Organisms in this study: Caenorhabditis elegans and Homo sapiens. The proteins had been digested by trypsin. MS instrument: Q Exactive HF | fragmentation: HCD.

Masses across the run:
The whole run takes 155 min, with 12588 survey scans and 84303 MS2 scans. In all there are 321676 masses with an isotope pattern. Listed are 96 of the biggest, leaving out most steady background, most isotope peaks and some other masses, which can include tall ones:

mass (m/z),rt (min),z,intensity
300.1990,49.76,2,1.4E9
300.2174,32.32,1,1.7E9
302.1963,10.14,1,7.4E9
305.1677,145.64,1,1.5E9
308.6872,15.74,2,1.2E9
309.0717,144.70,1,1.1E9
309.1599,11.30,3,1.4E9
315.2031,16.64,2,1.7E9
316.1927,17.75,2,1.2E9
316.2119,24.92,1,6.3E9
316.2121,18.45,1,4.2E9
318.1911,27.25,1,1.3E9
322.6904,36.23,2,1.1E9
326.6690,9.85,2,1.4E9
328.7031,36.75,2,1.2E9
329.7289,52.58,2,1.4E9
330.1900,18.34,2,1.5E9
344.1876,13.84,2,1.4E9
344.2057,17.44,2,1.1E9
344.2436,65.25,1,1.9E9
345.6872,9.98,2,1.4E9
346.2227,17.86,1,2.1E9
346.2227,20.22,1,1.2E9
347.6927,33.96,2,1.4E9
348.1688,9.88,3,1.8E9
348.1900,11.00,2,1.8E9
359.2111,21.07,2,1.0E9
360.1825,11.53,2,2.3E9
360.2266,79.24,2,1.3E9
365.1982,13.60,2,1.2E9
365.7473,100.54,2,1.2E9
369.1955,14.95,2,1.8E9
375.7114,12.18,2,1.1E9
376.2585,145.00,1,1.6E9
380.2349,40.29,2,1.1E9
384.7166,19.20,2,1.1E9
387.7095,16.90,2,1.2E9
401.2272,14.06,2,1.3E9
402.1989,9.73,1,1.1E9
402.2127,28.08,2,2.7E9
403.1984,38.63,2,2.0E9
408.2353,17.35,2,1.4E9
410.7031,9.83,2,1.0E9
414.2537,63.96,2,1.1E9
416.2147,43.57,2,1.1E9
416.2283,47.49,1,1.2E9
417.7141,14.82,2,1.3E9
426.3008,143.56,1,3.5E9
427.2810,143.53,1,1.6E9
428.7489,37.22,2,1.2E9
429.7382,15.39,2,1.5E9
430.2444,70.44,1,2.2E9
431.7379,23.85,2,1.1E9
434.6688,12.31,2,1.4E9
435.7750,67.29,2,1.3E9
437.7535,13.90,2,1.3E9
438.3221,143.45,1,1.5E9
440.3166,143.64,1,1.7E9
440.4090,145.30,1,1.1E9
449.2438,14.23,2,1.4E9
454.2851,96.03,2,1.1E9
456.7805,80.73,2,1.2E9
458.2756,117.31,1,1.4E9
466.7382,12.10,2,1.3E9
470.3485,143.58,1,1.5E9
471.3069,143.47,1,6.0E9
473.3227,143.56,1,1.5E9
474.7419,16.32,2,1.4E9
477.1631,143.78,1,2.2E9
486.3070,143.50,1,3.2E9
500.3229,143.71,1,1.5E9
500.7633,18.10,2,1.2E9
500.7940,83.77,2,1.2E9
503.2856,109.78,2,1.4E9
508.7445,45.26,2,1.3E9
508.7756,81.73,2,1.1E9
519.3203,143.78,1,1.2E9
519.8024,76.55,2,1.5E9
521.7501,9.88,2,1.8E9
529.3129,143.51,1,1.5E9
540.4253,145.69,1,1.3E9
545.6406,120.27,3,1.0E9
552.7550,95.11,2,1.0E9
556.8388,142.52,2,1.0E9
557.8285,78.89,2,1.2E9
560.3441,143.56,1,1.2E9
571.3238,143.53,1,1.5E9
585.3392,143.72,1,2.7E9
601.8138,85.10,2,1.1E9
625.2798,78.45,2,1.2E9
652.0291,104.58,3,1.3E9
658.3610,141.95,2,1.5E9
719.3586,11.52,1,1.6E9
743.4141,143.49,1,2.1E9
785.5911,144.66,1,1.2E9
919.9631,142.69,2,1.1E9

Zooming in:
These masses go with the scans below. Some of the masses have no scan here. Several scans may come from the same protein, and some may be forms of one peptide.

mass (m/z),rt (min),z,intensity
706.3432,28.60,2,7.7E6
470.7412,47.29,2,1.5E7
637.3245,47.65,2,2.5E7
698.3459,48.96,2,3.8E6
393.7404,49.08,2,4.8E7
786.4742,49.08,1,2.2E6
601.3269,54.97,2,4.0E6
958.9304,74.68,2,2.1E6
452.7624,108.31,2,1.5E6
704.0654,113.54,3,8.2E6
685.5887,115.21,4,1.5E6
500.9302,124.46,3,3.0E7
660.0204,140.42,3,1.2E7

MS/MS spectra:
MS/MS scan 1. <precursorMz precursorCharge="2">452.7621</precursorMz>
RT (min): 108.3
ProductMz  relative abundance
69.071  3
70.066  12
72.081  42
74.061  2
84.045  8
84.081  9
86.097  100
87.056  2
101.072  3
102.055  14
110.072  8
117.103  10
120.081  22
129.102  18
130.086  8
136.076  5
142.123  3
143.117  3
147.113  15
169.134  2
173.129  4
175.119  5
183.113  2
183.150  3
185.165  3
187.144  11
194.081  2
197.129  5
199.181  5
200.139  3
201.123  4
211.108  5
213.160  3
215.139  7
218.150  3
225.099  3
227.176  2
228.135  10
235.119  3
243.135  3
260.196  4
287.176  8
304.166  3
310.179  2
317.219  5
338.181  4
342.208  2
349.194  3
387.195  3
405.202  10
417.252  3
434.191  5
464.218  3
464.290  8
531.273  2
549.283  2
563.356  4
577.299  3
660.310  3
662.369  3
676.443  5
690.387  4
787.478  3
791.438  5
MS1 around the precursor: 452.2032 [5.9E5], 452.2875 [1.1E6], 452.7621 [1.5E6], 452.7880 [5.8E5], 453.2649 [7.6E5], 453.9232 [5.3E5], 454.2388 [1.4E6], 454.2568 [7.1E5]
ID: ITLLDMAK (prob. 99%)
Labelled peaks: y1 = 147.113, y2 = 218.150, y3 = 349.194, y4 = 464.218, y5 = 577.299, y6 = 690.387, y7 = 791.438, b2 = 215.139, y1-H2O = 129.102, y1-NH3 = 130.086, y2-H2O = 200.139, y2-NH3 = 201.123, b2-H2O = 197.129, a2 = 187.144, imm(T) = 74.061, imm(K-NH3) = 84.081, imm(L/I) = 86.097

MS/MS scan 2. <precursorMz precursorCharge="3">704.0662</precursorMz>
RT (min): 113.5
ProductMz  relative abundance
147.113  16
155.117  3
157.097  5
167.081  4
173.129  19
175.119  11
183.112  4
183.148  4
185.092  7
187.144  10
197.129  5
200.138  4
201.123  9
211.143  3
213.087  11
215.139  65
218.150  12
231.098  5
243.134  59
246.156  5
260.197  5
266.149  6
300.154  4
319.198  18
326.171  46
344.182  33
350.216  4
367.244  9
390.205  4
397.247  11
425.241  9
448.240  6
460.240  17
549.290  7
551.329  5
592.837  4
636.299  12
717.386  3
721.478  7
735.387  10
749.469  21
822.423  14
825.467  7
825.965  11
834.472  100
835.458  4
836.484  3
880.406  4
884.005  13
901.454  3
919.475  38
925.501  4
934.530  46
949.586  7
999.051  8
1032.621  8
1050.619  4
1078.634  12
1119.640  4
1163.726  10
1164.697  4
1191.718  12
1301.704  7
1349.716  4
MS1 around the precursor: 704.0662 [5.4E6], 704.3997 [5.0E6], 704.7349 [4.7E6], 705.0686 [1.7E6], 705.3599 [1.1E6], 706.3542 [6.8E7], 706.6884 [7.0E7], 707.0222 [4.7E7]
ID: LETVPLRPTALPSVSTETAK (prob. 99%)
Labelled peaks: y1 = 147.113, y2 = 218.150, y3 = 319.198, y4 = 448.240, y5 = 549.290, y7 = 735.387, y8 = 822.423, y9 = 919.475, y9²⁺ = 460.240, y13 = 1301.704, y16²⁺ = 834.472, y17²⁺ = 884.005, y18²⁺ = 934.530, y19²⁺ = 999.051, b2 = 243.134, b3 = 344.182, b10 = 1078.634, b11 = 1191.718, y2-H2O = 200.138, y2-NH3 = 201.123, y16-H2O²⁺ = 825.467, y16-NH3²⁺ = 825.965, b3-H2O = 326.171, b4-H2O = 425.241, a2 = 215.139, internal PS-CO = 157.097, internal PS-H2O = 167.081, internal PL-CO = 183.148, internal PS = 185.092, internal VP = 197.129, internal PL = 211.143, internal ET-H2O = 213.087, internal ET = 231.098, internal PLR = 367.244, internal LPSV = 397.247

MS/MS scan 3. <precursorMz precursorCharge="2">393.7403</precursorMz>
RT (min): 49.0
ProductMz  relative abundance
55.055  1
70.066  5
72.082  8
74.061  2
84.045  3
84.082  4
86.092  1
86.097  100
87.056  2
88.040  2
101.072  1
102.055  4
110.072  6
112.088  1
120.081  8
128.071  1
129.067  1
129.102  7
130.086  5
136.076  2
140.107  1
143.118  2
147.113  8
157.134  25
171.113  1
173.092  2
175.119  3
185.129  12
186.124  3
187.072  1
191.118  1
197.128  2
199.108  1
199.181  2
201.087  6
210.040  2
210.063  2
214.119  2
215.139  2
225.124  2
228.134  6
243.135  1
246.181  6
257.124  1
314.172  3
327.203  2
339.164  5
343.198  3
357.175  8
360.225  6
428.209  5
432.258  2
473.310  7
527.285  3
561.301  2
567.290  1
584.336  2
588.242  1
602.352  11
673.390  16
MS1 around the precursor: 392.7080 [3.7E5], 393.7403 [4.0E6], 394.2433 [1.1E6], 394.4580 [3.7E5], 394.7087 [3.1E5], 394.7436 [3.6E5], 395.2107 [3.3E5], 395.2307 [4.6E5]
ID: LAELNVK (prob. 99%)
Labelled peaks: y1 = 147.113, y2 = 246.181, y3 = 360.225, y4 = 473.310, y5 = 602.352, y6 = 673.390, b2 = 185.129, b3 = 314.172, y1-H2O = 129.102, y1-NH3 = 130.086, y3-NH3 = 343.198, y5-H2O = 584.336, a2 = 157.134, internal AE-CO = 173.092, internal NV-CO = 186.124, internal AE = 201.087, internal NV = 214.119, internal EL-CO = 215.139, internal EL-H2O = 225.124, internal LN = 228.134, internal EL = 243.135, internal LNV = 327.203, internal ELN-H2O = 339.164, internal ELN = 357.175, imm(V) = 72.082, imm(E-H2O) = 84.045, imm(K-NH3) = 84.082, imm(L/I) = 86.097, imm(N) = 87.056, imm(E) = 102.055

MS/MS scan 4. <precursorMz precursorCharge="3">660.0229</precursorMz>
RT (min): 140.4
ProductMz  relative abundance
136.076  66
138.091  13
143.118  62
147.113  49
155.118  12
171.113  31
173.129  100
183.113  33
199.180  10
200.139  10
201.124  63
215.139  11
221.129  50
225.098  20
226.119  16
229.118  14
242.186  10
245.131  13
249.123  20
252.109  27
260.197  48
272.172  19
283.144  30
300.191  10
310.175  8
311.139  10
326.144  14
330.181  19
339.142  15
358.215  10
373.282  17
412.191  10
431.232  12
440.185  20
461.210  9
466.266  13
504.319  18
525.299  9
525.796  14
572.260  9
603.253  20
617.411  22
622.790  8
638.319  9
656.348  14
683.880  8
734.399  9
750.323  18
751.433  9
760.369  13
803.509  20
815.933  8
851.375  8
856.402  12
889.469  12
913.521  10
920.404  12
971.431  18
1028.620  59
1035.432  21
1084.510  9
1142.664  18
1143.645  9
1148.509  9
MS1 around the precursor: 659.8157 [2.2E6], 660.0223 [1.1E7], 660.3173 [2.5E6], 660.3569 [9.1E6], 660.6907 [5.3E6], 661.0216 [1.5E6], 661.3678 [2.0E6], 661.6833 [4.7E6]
ID: VTFYTSHNPQSVLMILK (prob. 99%)
Labelled peaks: y1 = 147.113, y2 = 260.197, y3 = 373.282, y4 = 504.319, y5 = 617.411, y7 = 803.509, y9 = 1028.620, y10 = 1142.664, y12²⁺ = 683.880, y13²⁺ = 734.399, y14²⁺ = 815.933, y15²⁺ = 889.469, b2 = 201.124, y2-H2O = 242.186, b2-H2O = 183.113, b3-H2O = 330.181, b11-H2O²⁺ = 622.790, a2 = 173.129, internal TF-CO = 221.129, internal SH = 225.098, internal PQ = 226.119, internal LM = 245.131, internal TF = 249.123, internal HN = 252.109, internal FY-CO = 283.144, internal SVL = 300.191, internal FY = 311.139, internal TSH = 326.144, internal SHN = 339.142, internal LMI = 358.215, internal SVLM = 431.232, internal PQSVLM = 656.348, imm(Y) = 136.076

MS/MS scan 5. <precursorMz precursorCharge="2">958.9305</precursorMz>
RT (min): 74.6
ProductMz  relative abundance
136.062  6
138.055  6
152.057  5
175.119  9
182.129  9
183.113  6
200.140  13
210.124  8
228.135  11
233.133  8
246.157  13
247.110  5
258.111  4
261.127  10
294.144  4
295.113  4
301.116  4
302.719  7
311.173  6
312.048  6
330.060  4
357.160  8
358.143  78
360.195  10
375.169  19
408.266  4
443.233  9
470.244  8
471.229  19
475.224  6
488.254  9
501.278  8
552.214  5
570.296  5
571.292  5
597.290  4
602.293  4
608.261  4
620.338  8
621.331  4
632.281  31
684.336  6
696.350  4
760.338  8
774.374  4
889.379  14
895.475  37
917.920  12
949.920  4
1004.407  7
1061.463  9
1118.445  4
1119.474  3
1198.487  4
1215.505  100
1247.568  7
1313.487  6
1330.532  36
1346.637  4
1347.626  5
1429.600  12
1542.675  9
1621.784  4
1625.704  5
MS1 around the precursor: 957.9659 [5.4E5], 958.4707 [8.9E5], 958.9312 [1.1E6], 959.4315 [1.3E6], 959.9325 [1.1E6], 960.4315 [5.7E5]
ID: QVM(ox)LVDPNDEQPC(cam)EAR (prob. 99%)
Labelled peaks: y1 = 175.119, y2 = 246.157, y5 = 632.281, y6 = 760.338, y7 = 889.379, y8 = 1004.407, y9 = 1118.445, y10 = 1215.505, y10²⁺ = 608.261, y11 = 1330.532, y12 = 1429.600, b2 = 228.135, b3 = 375.169, b4 = 488.254, b13 = 1542.675, y10-NH3 = 1198.487, y11-NH3 = 1313.487, b2-H2O = 210.124, b3-CH4SO = 311.173, b3-H2O = 357.160, b3-NH3 = 358.143, b4-H2O = 470.244, b4-NH3 = 471.229, b5-NH3 = 570.296, b6-H2O = 684.336, a2 = 200.140, precursor-H2O²⁺ = 949.920, internal M(ox)L-CO = 233.133, internal VM(ox) = 247.110, internal EQ = 258.111, internal M(ox)L = 261.127, internal VM(ox)L = 360.195, internal M(ox)LVD = 475.224

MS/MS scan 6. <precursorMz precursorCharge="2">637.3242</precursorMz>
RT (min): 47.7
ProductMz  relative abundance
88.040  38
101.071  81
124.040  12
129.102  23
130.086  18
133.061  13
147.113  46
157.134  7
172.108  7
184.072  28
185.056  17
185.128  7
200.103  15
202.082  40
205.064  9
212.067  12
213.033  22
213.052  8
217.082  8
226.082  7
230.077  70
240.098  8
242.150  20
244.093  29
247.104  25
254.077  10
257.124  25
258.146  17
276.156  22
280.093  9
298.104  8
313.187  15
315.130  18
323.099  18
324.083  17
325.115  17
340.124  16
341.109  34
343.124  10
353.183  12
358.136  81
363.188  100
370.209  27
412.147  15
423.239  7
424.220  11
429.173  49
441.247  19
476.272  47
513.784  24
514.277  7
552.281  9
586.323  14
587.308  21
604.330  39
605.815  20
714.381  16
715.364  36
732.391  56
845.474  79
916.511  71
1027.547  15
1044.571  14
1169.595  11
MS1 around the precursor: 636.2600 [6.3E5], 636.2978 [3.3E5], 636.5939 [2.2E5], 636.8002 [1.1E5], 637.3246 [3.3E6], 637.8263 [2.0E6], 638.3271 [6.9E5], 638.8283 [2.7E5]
ID: NDQALQQISEK (prob. 99%)
Labelled peaks: y1 = 147.113, y2 = 276.156, y3 = 363.188, y4 = 476.272, y5 = 604.330, y6 = 732.391, y7 = 845.474, y7²⁺ = 423.239, y8 = 916.511, y9 = 1044.571, b2 = 230.077, b3 = 358.136, b4 = 429.173, y1-H2O = 129.102, y1-NH3 = 130.086, y2-H2O = 258.146, y5-H2O = 586.323, y5-NH3 = 587.308, y6-H2O = 714.381, y6-NH3 = 715.364, y9-NH3 = 1027.547, y9-H2O²⁺ = 513.784, y9-NH3²⁺ = 514.277, b2-H2O = 212.067, b2-NH3 = 213.052, b3-H2O = 340.124, b3-NH3 = 341.109, b4-NH3 = 412.147, a2 = 202.082, internal AL-CO = 157.134, internal QA-CO = 172.108, internal AL = 185.128, internal QA = 200.103, internal SE = 217.082, internal LQ = 242.150, internal DQ = 244.093, internal QQ = 257.124, internal QAL = 313.187, internal DQA = 315.130, internal LQQ = 370.209, internal QALQ = 441.247, imm(D) = 88.040, imm(Q) = 101.071

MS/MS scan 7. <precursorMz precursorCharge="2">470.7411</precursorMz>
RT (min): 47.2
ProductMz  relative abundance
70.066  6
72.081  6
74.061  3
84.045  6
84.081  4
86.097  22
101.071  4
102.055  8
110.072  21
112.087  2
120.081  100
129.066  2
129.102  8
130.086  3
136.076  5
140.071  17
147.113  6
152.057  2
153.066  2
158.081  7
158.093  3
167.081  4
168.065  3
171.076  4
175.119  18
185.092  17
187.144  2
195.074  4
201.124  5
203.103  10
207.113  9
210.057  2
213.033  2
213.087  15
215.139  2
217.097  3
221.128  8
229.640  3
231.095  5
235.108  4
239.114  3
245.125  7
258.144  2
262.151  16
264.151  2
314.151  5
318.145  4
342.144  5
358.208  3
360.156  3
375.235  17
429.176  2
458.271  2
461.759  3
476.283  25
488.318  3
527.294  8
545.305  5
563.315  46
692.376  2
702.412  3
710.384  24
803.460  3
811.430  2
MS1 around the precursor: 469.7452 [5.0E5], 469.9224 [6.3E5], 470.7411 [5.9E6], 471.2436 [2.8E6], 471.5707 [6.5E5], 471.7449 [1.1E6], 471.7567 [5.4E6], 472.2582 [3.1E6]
ID: ETFSTLSR (prob. 99%)
Labelled peaks: y1 = 175.119, y2 = 262.151, y3 = 375.235, y4 = 476.283, y5 = 563.315, y6 = 710.384, y7 = 811.430, b2 = 231.095, y1-NH3 = 158.093, y2-NH3 = 245.125, y3-NH3 = 358.208, y4-H2O = 458.271, y4-H2O²⁺ = 229.640, y5-H2O = 545.305, y6-H2O = 692.376, b2-H2O = 213.087, b3-H2O = 360.156, a1 = 102.055, a2 = 203.103, internal TL-CO = 187.144, internal LS = 201.124, internal FS-CO = 207.113, internal TL = 215.139, internal FS-H2O = 217.097, internal FS = 235.108, imm(T) = 74.061, imm(E-H2O) = 84.045, imm(L/I) = 86.097, imm(R-NH3) = 112.087, imm(F) = 120.081

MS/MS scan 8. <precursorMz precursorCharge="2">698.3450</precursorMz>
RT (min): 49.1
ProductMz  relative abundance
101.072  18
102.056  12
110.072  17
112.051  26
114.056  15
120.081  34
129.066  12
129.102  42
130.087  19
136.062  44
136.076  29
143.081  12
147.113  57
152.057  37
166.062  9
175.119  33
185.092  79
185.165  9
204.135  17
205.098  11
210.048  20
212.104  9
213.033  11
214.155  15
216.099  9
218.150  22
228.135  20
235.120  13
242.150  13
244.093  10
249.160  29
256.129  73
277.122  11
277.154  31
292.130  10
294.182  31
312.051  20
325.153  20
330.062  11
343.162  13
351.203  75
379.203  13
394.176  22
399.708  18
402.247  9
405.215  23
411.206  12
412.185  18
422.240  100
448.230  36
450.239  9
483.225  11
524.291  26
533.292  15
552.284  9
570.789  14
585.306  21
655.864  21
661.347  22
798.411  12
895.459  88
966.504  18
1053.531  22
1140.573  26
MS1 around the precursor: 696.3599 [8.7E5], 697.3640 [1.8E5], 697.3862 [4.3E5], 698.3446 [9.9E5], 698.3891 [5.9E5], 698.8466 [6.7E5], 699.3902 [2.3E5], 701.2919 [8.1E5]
ID: (ac)-AAASSAPHQMQVR (prob. 99%)
Labelled peaks: y1 = 175.119, y3 = 402.247, y4 = 533.292, y5 = 661.347, y6 = 798.411, y6²⁺ = 399.708, y7 = 895.459, y7²⁺ = 448.230, y8 = 966.504, y9 = 1053.531, y10 = 1140.573, y10²⁺ = 570.789, b1 = 114.056, b2 = 185.092, b3 = 256.129, b4 = 343.162, b4-H2O = 325.153, b5-H2O = 412.185, b6-H2O = 483.225, a3 = 228.135, imm(Q) = 101.072, imm(H) = 110.072

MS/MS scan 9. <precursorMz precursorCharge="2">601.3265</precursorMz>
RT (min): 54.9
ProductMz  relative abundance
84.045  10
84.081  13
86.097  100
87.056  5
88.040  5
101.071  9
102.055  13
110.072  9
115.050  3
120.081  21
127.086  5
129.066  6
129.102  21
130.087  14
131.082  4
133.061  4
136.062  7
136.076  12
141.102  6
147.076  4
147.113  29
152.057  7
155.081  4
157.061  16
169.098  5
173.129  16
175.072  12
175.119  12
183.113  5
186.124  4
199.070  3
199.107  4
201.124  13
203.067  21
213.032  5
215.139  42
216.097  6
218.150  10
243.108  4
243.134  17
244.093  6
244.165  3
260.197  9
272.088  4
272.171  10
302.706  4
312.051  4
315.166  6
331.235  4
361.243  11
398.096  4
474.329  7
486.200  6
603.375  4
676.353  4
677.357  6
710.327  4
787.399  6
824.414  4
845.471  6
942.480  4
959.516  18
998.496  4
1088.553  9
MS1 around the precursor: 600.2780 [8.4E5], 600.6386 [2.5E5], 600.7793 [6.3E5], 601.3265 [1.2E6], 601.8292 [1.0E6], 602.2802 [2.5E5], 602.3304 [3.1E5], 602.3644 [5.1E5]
ID: IENNQELTLK (prob. 99%)
Labelled peaks: y1 = 147.113, y2 = 260.197, y3 = 361.243, y4 = 474.329, y5 = 603.375, y7 = 845.471, y8 = 959.516, y9 = 1088.553, b2 = 243.134, y1-H2O = 129.102, y1-NH3 = 130.087, y8-NH3 = 942.480, a2 = 215.139, internal EN-CO = 216.097, internal NQ = 243.108, internal EN = 244.093, imm(E-H2O) = 84.045, imm(K-NH3) = 84.081, imm(L/I) = 86.097, imm(N) = 87.056, imm(Q) = 101.071, imm(E) = 102.055

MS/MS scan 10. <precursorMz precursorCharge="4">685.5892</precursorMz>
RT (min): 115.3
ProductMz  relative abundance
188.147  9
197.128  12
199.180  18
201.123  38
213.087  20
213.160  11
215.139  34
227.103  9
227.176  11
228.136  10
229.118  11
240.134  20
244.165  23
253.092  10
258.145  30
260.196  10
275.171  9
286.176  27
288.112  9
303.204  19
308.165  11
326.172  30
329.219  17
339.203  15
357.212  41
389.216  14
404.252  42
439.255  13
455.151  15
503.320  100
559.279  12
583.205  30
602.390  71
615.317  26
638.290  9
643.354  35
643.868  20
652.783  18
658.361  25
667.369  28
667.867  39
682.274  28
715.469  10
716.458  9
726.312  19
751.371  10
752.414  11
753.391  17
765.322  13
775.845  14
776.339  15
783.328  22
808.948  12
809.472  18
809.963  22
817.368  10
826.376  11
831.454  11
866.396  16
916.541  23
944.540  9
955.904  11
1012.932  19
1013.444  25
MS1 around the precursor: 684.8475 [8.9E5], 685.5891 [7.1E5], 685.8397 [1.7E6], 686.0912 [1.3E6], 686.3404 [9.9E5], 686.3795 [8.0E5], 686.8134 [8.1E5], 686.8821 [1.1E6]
ID: DDSHQVTPDATHFVTSDGNLVVTGVK (prob. 99%)
Labelled peaks: y3 = 303.204, y4 = 404.252, y5 = 503.320, y6 = 602.390, y7 = 715.469, b4 = 455.151, b5 = 583.205, b6 = 682.274, b7 = 783.328, b12²⁺ = 652.783, b13²⁺ = 726.312, b14²⁺ = 775.845, b15²⁺ = 826.376, b18²⁺ = 955.904, b19²⁺ = 1012.932, y3-NH3 = 286.176, b7-H2O = 765.322, b15-H2O²⁺ = 817.368, internal VTG-H2O = 240.134, internal VTG = 258.145, internal VVTG = 357.212

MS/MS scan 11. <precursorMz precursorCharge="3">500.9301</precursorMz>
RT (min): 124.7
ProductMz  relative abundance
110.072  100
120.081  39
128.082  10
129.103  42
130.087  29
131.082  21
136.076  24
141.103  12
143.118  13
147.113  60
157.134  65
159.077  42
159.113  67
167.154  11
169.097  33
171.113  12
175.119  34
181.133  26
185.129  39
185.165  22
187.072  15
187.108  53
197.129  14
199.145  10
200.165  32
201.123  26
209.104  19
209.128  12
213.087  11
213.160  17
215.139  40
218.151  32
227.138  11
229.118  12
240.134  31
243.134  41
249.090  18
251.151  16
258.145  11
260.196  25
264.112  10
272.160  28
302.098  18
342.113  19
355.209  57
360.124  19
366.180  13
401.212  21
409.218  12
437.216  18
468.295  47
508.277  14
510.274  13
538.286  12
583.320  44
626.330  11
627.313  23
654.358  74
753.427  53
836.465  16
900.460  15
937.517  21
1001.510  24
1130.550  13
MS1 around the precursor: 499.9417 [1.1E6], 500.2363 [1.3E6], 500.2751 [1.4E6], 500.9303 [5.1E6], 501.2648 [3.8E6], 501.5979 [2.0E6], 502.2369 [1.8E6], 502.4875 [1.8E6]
ID: VSALETM(ox)VADLHAK (prob. 99%)
Labelled peaks: y1 = 147.113, y2 = 218.151, y3 = 355.209, y4 = 468.295, y5 = 583.320, y6 = 654.358, y7 = 753.427, y8 = 900.460, y9 = 1001.510, y10 = 1130.550, b2 = 187.108, b3 = 258.145, y1-H2O = 129.103, y1-NH3 = 130.087, y2-NH3 = 201.123, y8-CH4SO = 836.465, y9-CH4SO = 937.517, b2-H2O = 169.097, b3-H2O = 240.134, a2 = 159.113, internal SA-CO = 131.082, internal VA-CO = 143.118, internal AL-CO = 157.134, internal SA = 159.077, internal VA = 171.113, internal AL = 185.129, internal AD = 187.072, internal HA = 209.104, internal LE-CO = 215.139, internal DL = 229.118, internal LE = 243.134, internal TM(ox) = 249.090, internal LH = 251.151, internal SAL = 272.160, internal DLH = 366.180, internal ADLH = 437.216, imm(H) = 110.072

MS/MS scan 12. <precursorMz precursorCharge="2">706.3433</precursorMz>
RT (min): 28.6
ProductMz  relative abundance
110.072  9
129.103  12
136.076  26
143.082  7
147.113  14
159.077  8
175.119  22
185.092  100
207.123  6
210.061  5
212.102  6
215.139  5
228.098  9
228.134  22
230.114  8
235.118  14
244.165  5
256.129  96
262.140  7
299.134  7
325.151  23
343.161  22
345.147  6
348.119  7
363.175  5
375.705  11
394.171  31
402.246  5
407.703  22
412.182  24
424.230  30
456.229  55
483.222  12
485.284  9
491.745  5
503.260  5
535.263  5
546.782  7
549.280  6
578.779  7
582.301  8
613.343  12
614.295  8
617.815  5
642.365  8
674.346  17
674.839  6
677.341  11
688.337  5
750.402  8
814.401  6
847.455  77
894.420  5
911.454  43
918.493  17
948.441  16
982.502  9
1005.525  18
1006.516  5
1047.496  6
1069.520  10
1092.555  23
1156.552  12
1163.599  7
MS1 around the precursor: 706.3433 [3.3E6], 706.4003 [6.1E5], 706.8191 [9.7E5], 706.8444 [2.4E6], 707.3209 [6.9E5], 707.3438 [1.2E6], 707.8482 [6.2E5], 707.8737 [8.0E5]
Relative to scan 8, the neutral mass is about 16.00 Da heavier. Recurring here: that scan's b2, b3, b4, y1 and y3. Shifted by that mass, divided by the ion's charge: scan 8's y4 to 549.280, y5 to 677.341, y6 to 814.401, y6²⁺ to 407.703, y7 to 911.454.
ID: (ac)-AAASSAPHQM(ox)QVR (prob. 99%)
Labelled peaks: y1 = 175.119, y3 = 402.246, y4 = 549.280, y5 = 677.341, y6 = 814.401, y6²⁺ = 407.703, y7 = 911.454, y7²⁺ = 456.229, y8²⁺ = 491.745, y9 = 1069.520, y9²⁺ = 535.263, y10 = 1156.552, y10²⁺ = 578.779, y11²⁺ = 614.295, b2 = 185.092, b3 = 256.129, b4 = 343.161, y4-CH4SO = 485.284, y5-CH4SO = 613.343, y6-CH4SO = 750.402, y6-CH4SO²⁺ = 375.705, y7-CH4SO = 847.455, y7-NH3 = 894.420, y7-CH4SO²⁺ = 424.230, y8-CH4SO = 918.493, y9-CH4SO = 1005.525, y10-CH4SO = 1092.555, y10-CH4SO²⁺ = 546.782, y11-CH4SO = 1163.599, y11-CH4SO²⁺ = 582.301, b4-H2O = 325.151, b5-H2O = 412.182, b6-H2O = 483.222, a3 = 228.134, precursor-CH4SO²⁺ = 674.346, internal AA = 143.082, internal AS = 159.077, internal PH-CO = 207.123, internal AAS-H2O = 212.102, internal AAS = 230.114, internal PH = 235.118, internal PHQ = 363.175, imm(H) = 110.072

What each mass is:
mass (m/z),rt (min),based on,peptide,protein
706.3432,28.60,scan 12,(ac)-AAASSAPHQM(ox)QVR,sqst-1
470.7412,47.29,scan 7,ETFSTLSR,sqst-1
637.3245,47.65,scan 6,NDQALQQISEK,sqst-1
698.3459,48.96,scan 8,(ac)-AAASSAPHQMQVR,sqst-1
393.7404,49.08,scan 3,LAELNVK,sqst-1
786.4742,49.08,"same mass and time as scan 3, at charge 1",LAELNVK,sqst-1
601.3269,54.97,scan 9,IENNQELTLK,sqst-1
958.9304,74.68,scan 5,QVM(ox)LVDPNDEQPC(cam)EAR,mrpl-24
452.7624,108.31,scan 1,ITLLDMAK,ints-6
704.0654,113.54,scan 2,LETVPLRPTALPSVSTETAK,sqst-1
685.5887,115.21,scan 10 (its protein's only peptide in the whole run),DDSHQVTPDATHFVTSDGNLVVTGVK,rig-4 (rests on one peptide)
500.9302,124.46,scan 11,VSALETM(ox)VADLHAK,sqst-1
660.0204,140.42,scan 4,VTFYTSHNPQSVLMILK,sqst-1

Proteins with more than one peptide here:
- Scans 2, 3, 4, 6, 7, 8, 9, 11 and 12: 8 peptides of ZZ-type domain-containing protein (sqst-1, Q22436). These scans cover residues 2-42, 91-110, 128-137, 149-162, 344-351 and 473-479 of its 693 residues.